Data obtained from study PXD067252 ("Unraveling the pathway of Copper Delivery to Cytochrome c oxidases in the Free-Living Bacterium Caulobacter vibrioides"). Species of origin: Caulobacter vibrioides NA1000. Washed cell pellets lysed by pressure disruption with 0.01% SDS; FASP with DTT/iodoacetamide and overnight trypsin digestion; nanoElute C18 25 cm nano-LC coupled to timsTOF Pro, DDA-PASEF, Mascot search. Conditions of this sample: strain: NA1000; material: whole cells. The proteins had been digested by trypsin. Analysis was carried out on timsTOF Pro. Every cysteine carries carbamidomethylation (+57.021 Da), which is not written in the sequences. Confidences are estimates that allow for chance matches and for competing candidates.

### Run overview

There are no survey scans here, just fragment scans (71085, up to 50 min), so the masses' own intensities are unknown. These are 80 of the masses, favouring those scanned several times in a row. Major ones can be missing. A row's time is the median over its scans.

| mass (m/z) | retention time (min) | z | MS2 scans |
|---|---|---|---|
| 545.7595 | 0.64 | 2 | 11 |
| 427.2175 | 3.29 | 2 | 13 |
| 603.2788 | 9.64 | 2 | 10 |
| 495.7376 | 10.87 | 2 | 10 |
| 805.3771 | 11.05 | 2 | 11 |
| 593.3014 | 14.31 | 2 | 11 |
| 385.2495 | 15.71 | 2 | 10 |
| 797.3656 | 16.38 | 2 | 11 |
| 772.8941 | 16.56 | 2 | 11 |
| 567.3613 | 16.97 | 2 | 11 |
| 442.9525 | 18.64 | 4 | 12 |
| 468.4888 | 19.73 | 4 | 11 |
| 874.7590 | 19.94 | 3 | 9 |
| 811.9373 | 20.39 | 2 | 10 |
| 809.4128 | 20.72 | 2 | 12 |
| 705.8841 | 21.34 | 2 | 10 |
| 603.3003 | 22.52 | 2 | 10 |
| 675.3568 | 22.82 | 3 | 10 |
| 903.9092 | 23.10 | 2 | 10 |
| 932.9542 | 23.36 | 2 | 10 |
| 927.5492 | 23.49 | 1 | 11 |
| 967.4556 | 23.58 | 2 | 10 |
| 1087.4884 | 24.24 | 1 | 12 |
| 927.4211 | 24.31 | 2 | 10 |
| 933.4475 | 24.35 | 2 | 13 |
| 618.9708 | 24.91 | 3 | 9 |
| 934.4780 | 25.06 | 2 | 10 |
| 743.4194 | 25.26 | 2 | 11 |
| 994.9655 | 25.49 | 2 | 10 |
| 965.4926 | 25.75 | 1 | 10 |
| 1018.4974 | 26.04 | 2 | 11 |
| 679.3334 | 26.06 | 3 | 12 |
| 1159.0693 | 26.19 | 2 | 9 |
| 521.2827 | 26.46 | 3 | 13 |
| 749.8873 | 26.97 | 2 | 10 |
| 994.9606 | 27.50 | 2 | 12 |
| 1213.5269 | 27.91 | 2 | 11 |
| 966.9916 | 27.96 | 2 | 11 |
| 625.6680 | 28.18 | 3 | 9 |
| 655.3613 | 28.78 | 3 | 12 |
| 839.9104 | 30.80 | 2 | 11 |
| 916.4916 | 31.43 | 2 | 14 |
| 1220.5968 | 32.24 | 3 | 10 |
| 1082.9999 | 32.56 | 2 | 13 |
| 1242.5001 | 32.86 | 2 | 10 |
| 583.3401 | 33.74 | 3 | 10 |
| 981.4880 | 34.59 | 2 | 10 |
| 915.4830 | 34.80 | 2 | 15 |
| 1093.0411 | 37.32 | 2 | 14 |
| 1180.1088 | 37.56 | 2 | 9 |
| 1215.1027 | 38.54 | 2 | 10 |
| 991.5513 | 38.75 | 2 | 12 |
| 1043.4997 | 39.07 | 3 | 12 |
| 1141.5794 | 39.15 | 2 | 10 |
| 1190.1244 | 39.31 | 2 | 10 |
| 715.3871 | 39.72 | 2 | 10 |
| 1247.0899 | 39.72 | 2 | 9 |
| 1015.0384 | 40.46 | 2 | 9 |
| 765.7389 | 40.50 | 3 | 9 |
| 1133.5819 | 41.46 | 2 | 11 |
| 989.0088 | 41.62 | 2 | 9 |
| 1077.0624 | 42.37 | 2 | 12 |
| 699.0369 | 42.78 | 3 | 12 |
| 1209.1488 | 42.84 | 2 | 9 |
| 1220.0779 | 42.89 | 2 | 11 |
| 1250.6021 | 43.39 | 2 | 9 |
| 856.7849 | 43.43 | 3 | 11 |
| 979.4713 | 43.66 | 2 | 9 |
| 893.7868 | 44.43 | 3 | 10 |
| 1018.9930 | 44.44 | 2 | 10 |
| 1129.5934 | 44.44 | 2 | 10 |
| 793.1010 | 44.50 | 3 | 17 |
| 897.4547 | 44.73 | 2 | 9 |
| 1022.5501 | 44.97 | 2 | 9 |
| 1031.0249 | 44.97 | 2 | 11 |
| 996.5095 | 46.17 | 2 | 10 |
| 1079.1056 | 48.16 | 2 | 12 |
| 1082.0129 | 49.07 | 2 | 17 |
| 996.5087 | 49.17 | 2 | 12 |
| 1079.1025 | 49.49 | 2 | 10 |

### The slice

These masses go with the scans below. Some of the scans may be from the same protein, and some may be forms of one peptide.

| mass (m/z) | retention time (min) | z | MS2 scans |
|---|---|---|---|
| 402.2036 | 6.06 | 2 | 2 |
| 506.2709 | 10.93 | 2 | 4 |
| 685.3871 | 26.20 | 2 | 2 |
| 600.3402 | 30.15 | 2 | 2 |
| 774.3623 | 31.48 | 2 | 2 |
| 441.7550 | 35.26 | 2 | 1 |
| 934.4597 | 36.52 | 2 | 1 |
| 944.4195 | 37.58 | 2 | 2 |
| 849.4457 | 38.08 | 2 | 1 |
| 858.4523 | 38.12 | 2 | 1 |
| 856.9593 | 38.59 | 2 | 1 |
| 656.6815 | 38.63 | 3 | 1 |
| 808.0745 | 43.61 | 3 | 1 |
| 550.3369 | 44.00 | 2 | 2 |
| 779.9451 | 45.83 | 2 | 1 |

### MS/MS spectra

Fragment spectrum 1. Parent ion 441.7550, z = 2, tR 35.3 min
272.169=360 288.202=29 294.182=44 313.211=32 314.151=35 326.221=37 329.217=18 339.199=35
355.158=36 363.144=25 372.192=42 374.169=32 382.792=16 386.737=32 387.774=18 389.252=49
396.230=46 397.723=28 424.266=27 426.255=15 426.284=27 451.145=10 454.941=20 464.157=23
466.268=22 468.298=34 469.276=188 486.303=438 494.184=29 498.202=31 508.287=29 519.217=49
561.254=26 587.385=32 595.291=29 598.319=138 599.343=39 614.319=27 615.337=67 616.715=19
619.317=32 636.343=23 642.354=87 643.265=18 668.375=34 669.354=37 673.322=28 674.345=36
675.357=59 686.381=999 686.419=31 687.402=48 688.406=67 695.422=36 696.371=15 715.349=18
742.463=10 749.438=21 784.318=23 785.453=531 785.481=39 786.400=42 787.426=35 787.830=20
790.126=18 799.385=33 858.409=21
Peak labels:
m/z 288.20: y2 +IR
m/z 389.25: y3 +T
m/z 486.30: y4 +P
m/z 615.34: y5 +E
m/z 686.38: y6 +A
m/z 785.45: y7 +V
m/z 468.30: y4-H2O
m/z 469.28: y4-NH3
m/z 598.32: y5-NH3
m/z 668.38: y6-H2O
m/z 669.35: y6-NH3
Potential peptides:
1. PVAEPTIR [99%]
From: N-acyl-L-amino acid amidohydrolase (CCNA_02900, A0A0H3CBR1)

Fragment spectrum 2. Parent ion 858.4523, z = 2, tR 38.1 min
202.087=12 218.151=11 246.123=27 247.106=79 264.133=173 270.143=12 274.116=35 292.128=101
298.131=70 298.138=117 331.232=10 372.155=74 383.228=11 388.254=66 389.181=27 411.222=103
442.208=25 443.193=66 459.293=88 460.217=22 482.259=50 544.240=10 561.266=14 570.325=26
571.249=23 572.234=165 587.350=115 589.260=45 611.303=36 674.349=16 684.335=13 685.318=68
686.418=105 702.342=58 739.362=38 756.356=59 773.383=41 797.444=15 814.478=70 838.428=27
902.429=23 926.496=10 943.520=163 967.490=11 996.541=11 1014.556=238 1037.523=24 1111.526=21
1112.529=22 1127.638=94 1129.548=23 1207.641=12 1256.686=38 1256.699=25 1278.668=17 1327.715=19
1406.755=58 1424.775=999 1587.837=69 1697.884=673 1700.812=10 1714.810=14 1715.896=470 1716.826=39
Peak labels:
m/z 218.15: y2 +AK
m/z 331.23: y3 +L
m/z 388.25: y4 +G
m/z 459.29: y5 +A
m/z 587.35: y6 +Q
m/z 686.42: y7 +V
m/z 814.48: y8 +Q
m/z 943.52: y9 +E
m/z 1014.56: y10 +A
m/z 1127.64: y11 +L
m/z 1256.69: y12 +E
m/z 1327.72: y13 +A
m/z 1424.78: y14 +P
m/z 1587.84: y15 +Y
m/z 292.13: b2 +QY
m/z 389.18: b3 +P
m/z 460.22: b4 +A
m/z 589.26: b5 +E
m/z 702.34: b6 +L
m/z 773.38: b7 +A
m/z 902.43: b8 +E
m/z 1129.55: b10 +QV
m/z 570.33: y6-NH3
m/z 797.44: y8-NH3
m/z 926.50: y9-NH3
m/z 996.54: y10-H2O
m/z 1406.76: y14-H2O
m/z 274.12: b2-H2O
m/z 372.16: b3-NH3
m/z 442.21: b4-H2O
m/z 443.19: b4-NH3
m/z 571.25: b5-H2O
m/z 572.23: b5-NH3
m/z 684.34: b6-H2O
m/z 685.32: b6-NH3
m/z 756.36: b7-NH3
m/z 1111.53: b10-H2O
m/z 1112.53: b10-NH3
m/z 264.13: a2
m/z 561.27: a5
m/z 674.35: a6
m/z 1715.90: p
m/z 298.14: int PAE
m/z 411.22: int PAEL
m/z 482.26: int PAELA
m/z 611.30: int PAELAE
Potential peptides:
1. QYPAELAEQVQAGLAK [99%]
From: Pyruvate, phosphate dikinase (CCNA_01538, A0A0H3C7L8)

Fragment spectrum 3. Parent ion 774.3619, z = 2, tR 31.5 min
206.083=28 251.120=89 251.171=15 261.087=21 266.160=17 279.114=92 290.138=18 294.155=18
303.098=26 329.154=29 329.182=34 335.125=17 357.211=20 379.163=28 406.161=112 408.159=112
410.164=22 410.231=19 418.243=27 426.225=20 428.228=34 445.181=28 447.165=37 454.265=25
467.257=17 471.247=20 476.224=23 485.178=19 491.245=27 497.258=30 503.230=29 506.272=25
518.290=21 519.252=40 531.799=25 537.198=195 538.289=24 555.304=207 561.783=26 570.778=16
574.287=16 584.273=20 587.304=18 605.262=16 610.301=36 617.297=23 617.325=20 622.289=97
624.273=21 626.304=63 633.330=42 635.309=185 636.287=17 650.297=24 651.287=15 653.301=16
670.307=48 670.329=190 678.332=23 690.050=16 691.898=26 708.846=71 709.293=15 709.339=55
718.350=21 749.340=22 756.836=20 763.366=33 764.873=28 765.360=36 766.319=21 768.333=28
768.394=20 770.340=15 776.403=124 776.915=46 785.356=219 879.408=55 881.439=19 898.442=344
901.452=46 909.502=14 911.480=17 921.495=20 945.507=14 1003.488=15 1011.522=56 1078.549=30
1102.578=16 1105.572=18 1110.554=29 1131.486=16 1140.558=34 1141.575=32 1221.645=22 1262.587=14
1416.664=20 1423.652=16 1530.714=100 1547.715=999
Peak labels:
m/z 418.24: y3 +KDR
m/z 555.30: y4 +H
m/z 670.33: y5 +D
m/z 785.36: y6 +D
m/z 898.44: y7 +L
m/z 1011.52: y8 +I
m/z 506.27: y8++
m/z 1140.56: y9 +E
m/z 570.78: y9++
m/z 635.31: y10++ +E
m/z 1416.66: y11 +F
m/z 708.85: y11++
m/z 279.11: b2 +MF
m/z 408.16: b3 +E
m/z 537.20: b4 +E
m/z 650.30: b5 +I
m/z 763.37: b6 +L
m/z 653.30: y5-NH3
m/z 768.33: y6-NH3
m/z 497.26: y8-H2O++
m/z 561.78: y9-H2O++
m/z 626.30: y10-H2O++
m/z 251.12: a2
m/z 622.29: a5
m/z 765.36: p-H2O++
m/z 1547.72: p
m/z 266.16: int HK
m/z 406.16: int FEE
m/z 471.25: int EILD
Potential peptides:
1. MFEEILDDHKDR [99%]
From: Pyruvate, phosphate dikinase (CCNA_01538, A0A0H3C7L8)

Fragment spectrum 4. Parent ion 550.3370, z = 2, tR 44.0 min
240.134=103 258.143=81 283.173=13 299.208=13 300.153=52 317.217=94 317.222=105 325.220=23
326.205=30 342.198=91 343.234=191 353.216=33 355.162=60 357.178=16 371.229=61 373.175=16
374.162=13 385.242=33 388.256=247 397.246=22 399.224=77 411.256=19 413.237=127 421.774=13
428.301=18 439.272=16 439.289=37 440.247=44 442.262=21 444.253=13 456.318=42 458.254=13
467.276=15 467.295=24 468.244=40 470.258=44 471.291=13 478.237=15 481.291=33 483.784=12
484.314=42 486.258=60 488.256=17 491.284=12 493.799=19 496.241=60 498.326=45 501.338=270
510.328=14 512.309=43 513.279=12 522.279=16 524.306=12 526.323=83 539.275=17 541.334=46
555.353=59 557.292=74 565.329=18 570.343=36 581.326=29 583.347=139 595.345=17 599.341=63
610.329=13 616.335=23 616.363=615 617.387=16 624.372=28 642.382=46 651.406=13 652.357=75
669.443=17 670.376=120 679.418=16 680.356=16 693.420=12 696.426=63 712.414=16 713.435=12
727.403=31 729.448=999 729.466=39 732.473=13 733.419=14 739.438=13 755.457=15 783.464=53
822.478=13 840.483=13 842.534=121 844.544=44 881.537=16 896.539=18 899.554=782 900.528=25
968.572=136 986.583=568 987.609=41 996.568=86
Peak labels: no ion series assigned
Potential peptides: no reliable match

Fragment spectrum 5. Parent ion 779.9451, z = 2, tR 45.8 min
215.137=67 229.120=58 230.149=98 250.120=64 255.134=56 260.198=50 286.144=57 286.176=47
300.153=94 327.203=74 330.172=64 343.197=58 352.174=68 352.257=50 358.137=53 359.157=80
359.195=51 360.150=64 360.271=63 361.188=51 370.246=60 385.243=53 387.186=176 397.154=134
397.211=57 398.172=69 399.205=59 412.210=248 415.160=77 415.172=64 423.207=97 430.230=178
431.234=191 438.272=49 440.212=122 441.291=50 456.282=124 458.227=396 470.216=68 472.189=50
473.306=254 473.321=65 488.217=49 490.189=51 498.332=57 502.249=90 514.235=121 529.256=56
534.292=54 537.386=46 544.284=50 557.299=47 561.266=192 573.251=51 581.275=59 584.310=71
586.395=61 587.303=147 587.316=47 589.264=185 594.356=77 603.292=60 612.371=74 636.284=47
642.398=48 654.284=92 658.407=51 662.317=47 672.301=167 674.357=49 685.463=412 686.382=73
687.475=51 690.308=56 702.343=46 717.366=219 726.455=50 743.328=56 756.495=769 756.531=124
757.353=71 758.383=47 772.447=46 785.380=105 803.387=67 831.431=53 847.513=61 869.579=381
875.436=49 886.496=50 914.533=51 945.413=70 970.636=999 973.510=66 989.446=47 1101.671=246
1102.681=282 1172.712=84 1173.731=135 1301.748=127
Peak labels:
m/z 260.20: y2 +LK
m/z 473.31: y4 +NV
m/z 586.40: y5 +L
m/z 685.46: y6 +V
m/z 756.50: y7 +A
m/z 869.58: y8 +L
m/z 970.64: y9 +T
m/z 1101.67: y10 +M
m/z 1172.71: y11 +A
m/z 1301.75: y12 +E
m/z 387.19: b4
m/z 458.23: b5 +A
m/z 589.26: b6 +M
m/z 690.31: b7 +T
m/z 803.39: b8 +L
m/z 973.51: b10 +AV
m/z 456.28: y4-NH3
m/z 370.25: y7-NH3++
m/z 440.21: b5-H2O
m/z 672.30: b7-H2O
m/z 785.38: b8-H2O
m/z 230.15: a3
m/z 359.20: a4
m/z 430.23: a5
m/z 561.27: a6
m/z 662.32: a7
m/z 215.14: int TL
m/z 229.12: int VE
m/z 286.18: int TLA
m/z 327.20: int VLN
m/z 385.24: int TLAV
m/z 1102.68: y10 13C
Potential peptides:
1. TGVEAMTLAVLNVLK [99%]
From: N-acyl-L-amino acid amidohydrolase (CCNA_02900, A0A0H3CBR1)

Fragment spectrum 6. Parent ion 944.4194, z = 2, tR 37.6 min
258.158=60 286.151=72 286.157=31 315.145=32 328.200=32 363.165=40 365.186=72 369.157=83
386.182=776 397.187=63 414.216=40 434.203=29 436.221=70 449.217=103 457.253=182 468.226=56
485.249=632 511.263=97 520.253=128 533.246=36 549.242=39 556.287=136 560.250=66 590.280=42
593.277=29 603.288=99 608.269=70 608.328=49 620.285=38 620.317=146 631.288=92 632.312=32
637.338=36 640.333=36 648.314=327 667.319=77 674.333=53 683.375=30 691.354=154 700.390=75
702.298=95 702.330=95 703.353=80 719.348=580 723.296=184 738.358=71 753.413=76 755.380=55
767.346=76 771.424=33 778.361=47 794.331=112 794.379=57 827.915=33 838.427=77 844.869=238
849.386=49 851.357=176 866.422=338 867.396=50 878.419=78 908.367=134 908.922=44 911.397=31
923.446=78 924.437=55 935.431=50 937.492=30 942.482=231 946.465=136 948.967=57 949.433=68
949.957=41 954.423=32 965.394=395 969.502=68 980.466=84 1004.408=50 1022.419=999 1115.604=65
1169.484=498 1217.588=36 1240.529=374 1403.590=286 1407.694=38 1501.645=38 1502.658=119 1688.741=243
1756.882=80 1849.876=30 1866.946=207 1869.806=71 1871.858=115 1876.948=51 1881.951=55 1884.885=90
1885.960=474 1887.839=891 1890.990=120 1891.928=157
Peak labels:
m/z 365.19: y3 +SMK
m/z 436.22: y4 +A
m/z 608.27: y6 +GD
m/z 723.30: y7 +D
m/z 794.33: y8 +A
m/z 851.36: y9 +G
m/z 908.37: y10 +G
m/z 965.39: y11 +G
m/z 1022.42: y12 +G
m/z 1169.48: y13 +F
m/z 1240.53: y14 +A
m/z 1403.59: y15 +Y
m/z 702.30: y15++
m/z 1502.66: y16 +V
m/z 1688.74: y17 +W
m/z 844.87: y17++
m/z 386.18: b3 +AQW
m/z 485.25: b4 +V
m/z 648.31: b5 +Y
m/z 719.35: b6 +A
m/z 866.42: b7 +F
m/z 923.45: b8 +G
m/z 980.47: b9 +G
m/z 533.25: y5-H2O
m/z 1004.41: y12-H2O
m/z 369.16: b3-NH3
m/z 468.23: b4-NH3
m/z 631.29: b5-NH3
m/z 702.33: b6-NH3
m/z 849.39: b7-NH3
m/z 457.25: a4
m/z 620.32: a5
m/z 691.35: a6
m/z 838.43: a7
m/z 1887.84: p
m/z 258.16: int WV-CO
m/z 286.16: int WV
m/z 315.15: int QW
m/z 414.22: int QWV
m/z 449.22: int WVY
m/z 520.25: int WVYA
Potential peptides:
1. AQWVYAFGGGGADGDASMK [99%]
From: Pyruvate, phosphate dikinase (CCNA_01538, A0A0H3C7L8)

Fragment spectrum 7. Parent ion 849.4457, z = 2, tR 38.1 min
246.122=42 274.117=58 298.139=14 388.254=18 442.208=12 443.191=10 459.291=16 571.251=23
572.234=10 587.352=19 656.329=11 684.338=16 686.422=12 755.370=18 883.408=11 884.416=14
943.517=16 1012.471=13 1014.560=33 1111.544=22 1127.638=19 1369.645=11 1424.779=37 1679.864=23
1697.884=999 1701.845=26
Compared with scan 2, the neutral mass is about 18.01 Da lighter. Shared peaks include that scan's y4, y5, y6, y7, y9, y10 and y11. Shifted by that mass: scan 2's b5 to 571.25, b6 to 684.34, b7 to 755.37, b8 to 884.42, b10 to 1111.54.
Peak labels:
m/z 388.25: y4
m/z 459.29: y5 +A
m/z 587.35: y6 +Q
m/z 686.42: y7 +V
m/z 943.52: y9 +EQ
m/z 1014.56: y10 +A
m/z 1127.64: y11 +L
m/z 571.25: b5
m/z 684.34: b6 +L
m/z 755.37: b7 +A
m/z 884.42: b8 +E
m/z 1012.47: b9 +Q
m/z 1111.54: b10 +V
m/z 274.12: b2-H2O
m/z 442.21: b4-H2O
m/z 443.19: b4-NH3
m/z 1697.88: p
Potential peptides:
1. QYPAE[Dehydrated]LAEQVQAGLAK [80%]
From: Pyruvate, phosphate dikinase (CCNA_01538, A0A0H3C7L8), if the peptide is right

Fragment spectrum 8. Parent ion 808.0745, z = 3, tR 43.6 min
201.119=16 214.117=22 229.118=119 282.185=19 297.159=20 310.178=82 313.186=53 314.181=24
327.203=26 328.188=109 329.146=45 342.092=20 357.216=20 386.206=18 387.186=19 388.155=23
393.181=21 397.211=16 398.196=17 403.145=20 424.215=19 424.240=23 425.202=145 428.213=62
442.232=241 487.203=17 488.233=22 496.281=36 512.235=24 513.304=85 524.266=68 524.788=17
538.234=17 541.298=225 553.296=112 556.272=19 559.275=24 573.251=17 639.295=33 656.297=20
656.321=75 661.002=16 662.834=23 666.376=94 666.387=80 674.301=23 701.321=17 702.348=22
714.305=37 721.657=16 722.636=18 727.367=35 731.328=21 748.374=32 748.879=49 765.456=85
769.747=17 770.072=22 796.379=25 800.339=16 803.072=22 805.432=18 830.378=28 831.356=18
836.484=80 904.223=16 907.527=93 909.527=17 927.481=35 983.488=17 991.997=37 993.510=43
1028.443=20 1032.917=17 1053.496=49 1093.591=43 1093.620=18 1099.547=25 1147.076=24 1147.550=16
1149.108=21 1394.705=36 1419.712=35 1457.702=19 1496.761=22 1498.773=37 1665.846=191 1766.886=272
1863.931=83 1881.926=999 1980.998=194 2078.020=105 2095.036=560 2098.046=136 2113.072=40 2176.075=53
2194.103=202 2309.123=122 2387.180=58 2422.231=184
Peak labels:
m/z 310.18: y2 +YK
m/z 425.20: y3 +D
m/z 553.30: y4 +K
m/z 666.39: y5 +I
m/z 765.46: y6 +V
m/z 836.48: y7 +A
m/z 907.53: y8 +A
m/z 1093.59: y9 +W
m/z 1394.71: y12 +ADD
m/z 748.37: y13++ +T
m/z 1665.85: y15 +GL
m/z 1766.89: y16 +T
m/z 1881.93: y17 +D
m/z 1981.00: y18 +V
m/z 2095.04: y19 +N
m/z 2194.10: y20 +V
m/z 2309.12: y21 +D
m/z 229.12: b2 +LD
m/z 328.19: b3 +V
m/z 442.23: b4 +N
m/z 541.30: b5 +V
m/z 656.32: b6 +D
m/z 927.48: b9 +TGL
m/z 1099.55: b11 +TA
m/z 2113.07: b20
m/z 1863.93: y17-H2O
m/z 2078.02: y19-NH3
m/z 2176.08: y20-H2O
m/z 424.22: b4-H2O
m/z 524.27: b5-NH3
m/z 639.30: b6-NH3
m/z 796.38: b8-H2O
m/z 513.30: a5
m/z 214.12: int VN
m/z 313.19: int VNV
m/z 329.15: int DVN
m/z 357.22: int IKD
m/z 387.19: int DTGL
m/z 403.15: int TADD
m/z 428.21: int DVNV
m/z 748.88: y13++ 13C
Potential peptides:
1. LDVNVDTGLTADDWAAVIKDYK [99%]
From: Pyruvate, phosphate dikinase (CCNA_01538, A0A0H3C7L8)

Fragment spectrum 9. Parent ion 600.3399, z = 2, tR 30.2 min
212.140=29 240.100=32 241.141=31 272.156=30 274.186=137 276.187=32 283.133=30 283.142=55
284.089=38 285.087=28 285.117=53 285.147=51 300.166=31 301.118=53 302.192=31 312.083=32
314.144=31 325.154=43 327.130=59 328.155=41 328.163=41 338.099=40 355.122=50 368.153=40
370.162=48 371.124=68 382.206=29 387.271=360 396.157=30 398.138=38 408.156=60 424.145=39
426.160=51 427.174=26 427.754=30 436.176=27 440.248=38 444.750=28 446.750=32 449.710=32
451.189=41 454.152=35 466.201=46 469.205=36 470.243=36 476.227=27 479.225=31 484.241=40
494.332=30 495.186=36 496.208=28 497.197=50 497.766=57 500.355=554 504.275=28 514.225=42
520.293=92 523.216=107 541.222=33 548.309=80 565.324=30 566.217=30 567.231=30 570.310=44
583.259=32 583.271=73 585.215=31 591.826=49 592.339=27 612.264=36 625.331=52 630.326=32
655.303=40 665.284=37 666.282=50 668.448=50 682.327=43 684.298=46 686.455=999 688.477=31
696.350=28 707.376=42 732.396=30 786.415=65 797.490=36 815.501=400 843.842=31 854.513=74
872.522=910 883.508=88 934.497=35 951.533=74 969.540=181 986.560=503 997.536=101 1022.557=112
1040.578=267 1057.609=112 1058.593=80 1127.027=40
Peak labels:
m/z 274.19: y2 +VR
m/z 387.27: y3 +L
m/z 500.36: y4 +I
m/z 686.46: y6 +SV
m/z 815.50: y7 +E
m/z 872.52: y8 +G
m/z 986.56: y9 +N
m/z 1057.61: y10 +A
m/z 328.16: b4
m/z 514.23: b6 +GE
m/z 668.45: y6-H2O
m/z 797.49: y7-H2O
m/z 854.51: y8-H2O
m/z 427.75: y8-H2O++
m/z 969.54: y9-NH3
m/z 1040.58: y10-NH3
m/z 520.29: y10-H2O++
m/z 368.15: b5-NH3
m/z 496.21: b6-H2O
m/z 497.20: b6-NH3
m/z 682.33: b8-H2O
m/z 300.17: a4
m/z 591.83: p-NH3++
m/z 314.14: int AANG
Potential peptides:
1. AAANGESVILVR [99%]
From: Pyruvate, phosphate dikinase (CCNA_01538, A0A0H3C7L8)

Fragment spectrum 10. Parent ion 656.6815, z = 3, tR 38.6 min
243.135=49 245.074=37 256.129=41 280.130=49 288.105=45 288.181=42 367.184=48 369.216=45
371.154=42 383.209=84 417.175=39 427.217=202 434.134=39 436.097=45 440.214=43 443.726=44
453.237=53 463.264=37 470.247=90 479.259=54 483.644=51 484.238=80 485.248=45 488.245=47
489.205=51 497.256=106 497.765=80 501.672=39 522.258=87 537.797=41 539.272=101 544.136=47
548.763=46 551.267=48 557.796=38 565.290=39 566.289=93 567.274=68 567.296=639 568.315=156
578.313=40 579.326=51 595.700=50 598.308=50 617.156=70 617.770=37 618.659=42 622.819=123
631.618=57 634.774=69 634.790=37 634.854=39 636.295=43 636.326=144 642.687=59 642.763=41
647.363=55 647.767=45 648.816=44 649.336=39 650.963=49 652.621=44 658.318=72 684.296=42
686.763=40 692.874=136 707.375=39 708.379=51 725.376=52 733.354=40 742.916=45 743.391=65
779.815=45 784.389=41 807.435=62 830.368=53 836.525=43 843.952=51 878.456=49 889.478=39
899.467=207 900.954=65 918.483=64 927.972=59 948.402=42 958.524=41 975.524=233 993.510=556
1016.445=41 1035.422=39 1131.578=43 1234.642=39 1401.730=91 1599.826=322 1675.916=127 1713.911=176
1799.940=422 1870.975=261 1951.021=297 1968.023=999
Peak labels:
m/z 383.21: y3 +AHR
m/z 470.25: y4 +S
m/z 567.30: y5 +P
m/z 993.51: y9
m/z 497.26: y9++
m/z 742.92: y13++
m/z 1599.83: y14 +D
m/z 1799.94: y16 +SL
m/z 1870.98: y17 +A
m/z 256.13: b3 +PAS
m/z 369.22: b4 +L
m/z 484.24: b5 +D
m/z 725.38: b7 +QL
m/z 975.52: b9 +LH
m/z 1401.73: b13
m/z 878.46: y8-H2O
m/z 440.21: y8-NH3++
m/z 488.25: y9-H2O++
m/z 707.38: b7-H2O
m/z 479.26: b9-H2O++
m/z 578.31: b11-H2O++
m/z 634.85: b12-H2O++
m/z 1968.02: p
m/z 371.15: int DPSA
m/z 427.22: int PTID
Potential peptides:
1. PASLDQLLHPTIDPSAHR [99%]
From: Pyruvate, phosphate dikinase (CCNA_01538, A0A0H3C7L8)

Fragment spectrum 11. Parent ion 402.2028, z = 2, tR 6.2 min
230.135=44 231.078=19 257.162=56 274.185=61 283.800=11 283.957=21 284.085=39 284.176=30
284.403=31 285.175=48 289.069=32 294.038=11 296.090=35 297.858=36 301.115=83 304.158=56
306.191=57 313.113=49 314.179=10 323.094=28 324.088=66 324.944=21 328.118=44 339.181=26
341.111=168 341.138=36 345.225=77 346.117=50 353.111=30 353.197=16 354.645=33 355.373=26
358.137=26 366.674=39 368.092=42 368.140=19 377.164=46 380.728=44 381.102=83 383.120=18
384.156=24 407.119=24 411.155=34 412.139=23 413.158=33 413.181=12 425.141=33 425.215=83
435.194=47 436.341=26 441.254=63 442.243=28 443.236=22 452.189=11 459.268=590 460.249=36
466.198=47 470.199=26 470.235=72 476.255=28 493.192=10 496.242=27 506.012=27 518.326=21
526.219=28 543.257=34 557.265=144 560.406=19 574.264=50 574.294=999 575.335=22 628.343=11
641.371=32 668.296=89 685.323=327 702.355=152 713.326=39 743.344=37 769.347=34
Peak labels:
m/z 274.19: y2 +VR
m/z 345.23: y3 +A
m/z 459.27: y4 +N
m/z 230.14: y4++
m/z 574.29: y5 +D
m/z 702.36: y6 +Q
m/z 257.16: y2-NH3
m/z 441.25: y4-H2O
m/z 442.24: y4-NH3
m/z 557.27: y5-NH3
m/z 685.32: y6-NH3
m/z 328.12: b3-NH3
m/z 301.12: int DNA
m/z 358.14: int QDN
Potential peptides:
1. TQDNAVR [99%]
From: N-acyl-L-amino acid amidohydrolase (CCNA_02900, A0A0H3CBR1)

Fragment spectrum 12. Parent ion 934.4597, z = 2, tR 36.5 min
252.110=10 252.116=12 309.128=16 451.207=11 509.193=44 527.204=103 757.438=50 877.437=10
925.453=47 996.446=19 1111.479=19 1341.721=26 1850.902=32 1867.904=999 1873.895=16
Peak labels:
m/z 757.44: y7
m/z 1341.72: y13
m/z 877.44: y17++
m/z 252.11: b3 +GGH
m/z 309.13: b4 +G
m/z 527.20: b6 +SM
m/z 996.45: b11
m/z 1111.48: b12 +D
m/z 509.19: b6-H2O
m/z 925.45: p-H2O++
m/z 1867.90: p
Potential peptides:
1. GGHGSMPSATIDPVLMAAR [90%]
From: N-acyl-L-amino acid amidohydrolase (CCNA_02900, A0A0H3CBR1)

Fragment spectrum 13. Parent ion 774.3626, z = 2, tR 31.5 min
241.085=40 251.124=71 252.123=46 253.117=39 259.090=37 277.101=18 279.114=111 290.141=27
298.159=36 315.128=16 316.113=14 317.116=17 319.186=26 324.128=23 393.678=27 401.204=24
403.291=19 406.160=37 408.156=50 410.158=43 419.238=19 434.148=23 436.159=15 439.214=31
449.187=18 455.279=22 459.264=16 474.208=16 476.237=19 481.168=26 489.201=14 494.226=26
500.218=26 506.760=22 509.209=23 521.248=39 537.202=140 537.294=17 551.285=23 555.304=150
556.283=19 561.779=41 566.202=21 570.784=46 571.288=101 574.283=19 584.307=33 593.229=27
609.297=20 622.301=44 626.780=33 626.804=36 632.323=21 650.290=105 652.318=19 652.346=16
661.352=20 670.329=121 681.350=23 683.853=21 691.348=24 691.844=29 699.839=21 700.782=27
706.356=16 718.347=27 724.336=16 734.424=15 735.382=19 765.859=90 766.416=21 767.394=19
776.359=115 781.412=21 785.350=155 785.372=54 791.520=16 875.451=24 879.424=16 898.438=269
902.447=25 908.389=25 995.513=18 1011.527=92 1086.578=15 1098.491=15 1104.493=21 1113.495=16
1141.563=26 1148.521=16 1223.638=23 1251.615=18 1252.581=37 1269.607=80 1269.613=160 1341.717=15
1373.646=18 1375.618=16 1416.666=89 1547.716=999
Same precursor as scan 3 and at about the same time. The peaks in common include that scan's b5, y4, y5, y6, y7, y8, y9++ and y11.
Peak labels:
m/z 290.14: y2 +DR
m/z 555.30: y4 +HK
m/z 670.33: y5 +D
m/z 785.35: y6 +D
m/z 898.44: y7 +L
m/z 1011.53: y8 +I
m/z 570.78: y9++ +E
m/z 1269.61: y10 +E
m/z 1416.67: y11 +F
m/z 279.11: b2 +MF
m/z 408.16: b3 +E
m/z 537.20: b4 +E
m/z 650.29: b5 +I
m/z 537.29: y4-H2O
m/z 652.32: y5-H2O
m/z 561.78: y9-H2O++
m/z 1251.62: y10-H2O
m/z 1252.58: y10-NH3
m/z 626.80: y10-NH3++
m/z 699.84: y11-H2O++
m/z 251.12: a2
m/z 509.21: a4
m/z 765.86: p-NH3++
m/z 1547.72: p
m/z 406.16: int FEE
Potential peptides:
1. MFEEILDDHKDR [99%]
From: Pyruvate, phosphate dikinase (CCNA_01538, A0A0H3C7L8)

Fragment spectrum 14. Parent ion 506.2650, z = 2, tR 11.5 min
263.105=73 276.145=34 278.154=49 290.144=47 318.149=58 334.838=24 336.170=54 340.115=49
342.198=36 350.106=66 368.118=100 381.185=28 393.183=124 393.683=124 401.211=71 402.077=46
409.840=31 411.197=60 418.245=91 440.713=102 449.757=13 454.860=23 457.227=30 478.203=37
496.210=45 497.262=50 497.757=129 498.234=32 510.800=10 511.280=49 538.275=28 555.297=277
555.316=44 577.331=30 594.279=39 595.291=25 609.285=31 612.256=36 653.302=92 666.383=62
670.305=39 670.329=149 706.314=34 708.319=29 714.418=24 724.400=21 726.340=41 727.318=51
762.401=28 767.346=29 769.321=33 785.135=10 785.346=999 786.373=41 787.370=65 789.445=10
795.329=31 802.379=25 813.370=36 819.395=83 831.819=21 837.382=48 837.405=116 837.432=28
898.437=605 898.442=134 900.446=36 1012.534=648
Relative to scan 3, the neutral mass is about 536.19 Da lighter. Recurring here: scan 3's y3, y4, y5, y6 and y7.
Peak labels:
m/z 290.14: y2 +DR
m/z 418.25: y3 +K
m/z 555.30: y4 +H
m/z 278.15: y4++
m/z 670.33: y5 +D
m/z 785.35: y6 +D
m/z 393.18: y6++
m/z 898.44: y7 +L
m/z 342.20: b3 +ILD
m/z 457.23: b4 +D
m/z 594.28: b5 +H
m/z 837.41: b7 +KD
m/z 401.21: y3-NH3
m/z 538.28: y4-NH3
m/z 653.30: y5-NH3
m/z 767.35: y6-H2O
m/z 440.71: y7-H2O++
m/z 819.40: b7-H2O
m/z 497.26: p-H2O++
m/z 497.76: p-NH3++
m/z 368.12: int DDH
m/z 381.19: int DHK
m/z 496.21: int DDHK
m/z 393.68: y6++ 13C
Potential peptides:
1. ILDDHKDR [99%]
From: Pyruvate, phosphate dikinase (CCNA_01538, A0A0H3C7L8)

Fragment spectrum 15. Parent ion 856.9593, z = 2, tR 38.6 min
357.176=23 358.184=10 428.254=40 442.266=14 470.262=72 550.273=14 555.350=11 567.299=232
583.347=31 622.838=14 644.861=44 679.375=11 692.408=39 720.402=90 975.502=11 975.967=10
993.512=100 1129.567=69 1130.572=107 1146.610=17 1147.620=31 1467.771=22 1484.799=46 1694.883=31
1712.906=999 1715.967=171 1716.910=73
Relative to scan 10, this peptide measures about 255.12 Da lighter. Shared peaks include that scan's y5 and y9. Moved by the same mass: scan 10's b7 to 470.26 (b4 here), b9 to 720.40 (b6 here), b13 to 1146.61 (b10 here).
Peak labels:
m/z 567.30: y5
m/z 993.51: y9
m/z 1130.57: y10 +H
m/z 1484.80: y13 +QLL
m/z 357.18: b3 +LDQ
m/z 470.26: b4 +L
m/z 583.35: b5 +L
m/z 720.40: b6 +H
m/z 1146.61: b10
m/z 550.27: y5-NH3
m/z 975.50: y9-H2O
m/z 1467.77: y13-NH3
m/z 442.27: a4
m/z 555.35: a5
m/z 692.41: a6
m/z 1712.91: p
Potential peptides:
1. LDQLLHPTIDPSAHR [90%]
From: Pyruvate, phosphate dikinase (CCNA_01538, A0A0H3C7L8)

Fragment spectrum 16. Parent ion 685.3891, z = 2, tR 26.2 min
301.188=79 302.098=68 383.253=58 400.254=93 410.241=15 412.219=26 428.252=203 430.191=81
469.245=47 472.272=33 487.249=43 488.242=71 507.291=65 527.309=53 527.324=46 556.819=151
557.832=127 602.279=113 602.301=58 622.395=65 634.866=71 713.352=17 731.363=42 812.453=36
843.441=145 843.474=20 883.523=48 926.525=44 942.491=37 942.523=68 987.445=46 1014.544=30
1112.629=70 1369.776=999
Peak labels:
m/z 301.19: y3 +GPK
m/z 487.25: y5 +GE
m/z 602.28: y6 +N[Deamidated]
m/z 843.44: y8 +LK
m/z 942.52: y9 +V
m/z 507.29: y10++ +A
m/z 1112.63: y11 +V
m/z 556.82: y11++
m/z 634.87: y13++ +GV
m/z 428.25: b5
m/z 527.32: b6 +V
m/z 883.52: b9 +LKN[Deamidated]
m/z 412.22: y4-H2O
m/z 469.25: y5-H2O
m/z 713.35: y7-NH3
m/z 410.24: b5-H2O
m/z 622.40: b7-H2O
m/z 400.25: a5
m/z 1369.78: p
m/z 302.10: int N[Deamidated]GE
m/z 430.19: int KN[Deamidated]GE
Potential peptides:
1. TGVVAVLKN[Deamidated]GEGPK [99%]
From: N-acyl-L-amino acid amidohydrolase (CCNA_02900, A0A0H3CBR1)

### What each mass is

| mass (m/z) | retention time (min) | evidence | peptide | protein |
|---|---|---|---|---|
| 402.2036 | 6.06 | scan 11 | TQDNAVR | N-acyl-L-amino acid amidohydrolase (A0A0H3CBR1) |
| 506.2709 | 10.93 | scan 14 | ILDDHKDR | Pyruvate, phosphate dikinase (A0A0H3C7L8) |
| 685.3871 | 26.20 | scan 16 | TGVVAVLKN[Deamidated]GEGPK | N-acyl-L-amino acid amidohydrolase (A0A0H3CBR1) |
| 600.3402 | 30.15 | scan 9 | AAANGESVILVR | Pyruvate, phosphate dikinase (A0A0H3C7L8) |
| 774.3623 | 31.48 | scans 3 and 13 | MFEEILDDHKDR | Pyruvate, phosphate dikinase (A0A0H3C7L8) |
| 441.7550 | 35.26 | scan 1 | PVAEPTIR | N-acyl-L-amino acid amidohydrolase (A0A0H3CBR1) |
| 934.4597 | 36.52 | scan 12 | GGHGSMPSATIDPVLMAAR | N-acyl-L-amino acid amidohydrolase (A0A0H3CBR1) |
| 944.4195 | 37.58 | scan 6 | AQWVYAFGGGGADGDASMK | Pyruvate, phosphate dikinase (A0A0H3C7L8) |
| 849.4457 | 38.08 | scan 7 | QYPAE[Dehydrated]LAEQVQAGLAK (uncertain) | Pyruvate, phosphate dikinase (A0A0H3C7L8), if the peptide is right |
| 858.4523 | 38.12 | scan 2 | QYPAELAEQVQAGLAK | Pyruvate, phosphate dikinase (A0A0H3C7L8) |
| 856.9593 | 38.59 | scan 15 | LDQLLHPTIDPSAHR | Pyruvate, phosphate dikinase (A0A0H3C7L8) |
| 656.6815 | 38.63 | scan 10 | PASLDQLLHPTIDPSAHR | Pyruvate, phosphate dikinase (A0A0H3C7L8) |
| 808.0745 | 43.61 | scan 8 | LDVNVDTGLTADDWAAVIKDYK | Pyruvate, phosphate dikinase (A0A0H3C7L8) |
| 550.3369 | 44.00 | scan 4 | unlabelled | - |
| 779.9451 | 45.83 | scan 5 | TGVEAMTLAVLNVLK | N-acyl-L-amino acid amidohydrolase (A0A0H3CBR1) |

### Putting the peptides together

- Scans 1, 5, 11, 12 and 16: 5 peptides of N-acyl-L-amino acid amidohydrolase (CCNA_02900, A0A0H3CBR1). These scans cover residues 85-98, 232-250, 297-303 and 415-437 of its 437 residues.
- Scans 2, 3, 6, 8, 9, 10, 13, 14 and 15: 8 peptides of Pyruvate, phosphate dikinase (CCNA_01538, A0A0H3C7L8). These scans cover residues 9-27, 67-82, 162-195, 392-409 and 437-448 of its 896 residues. Scan 7 may belong here too.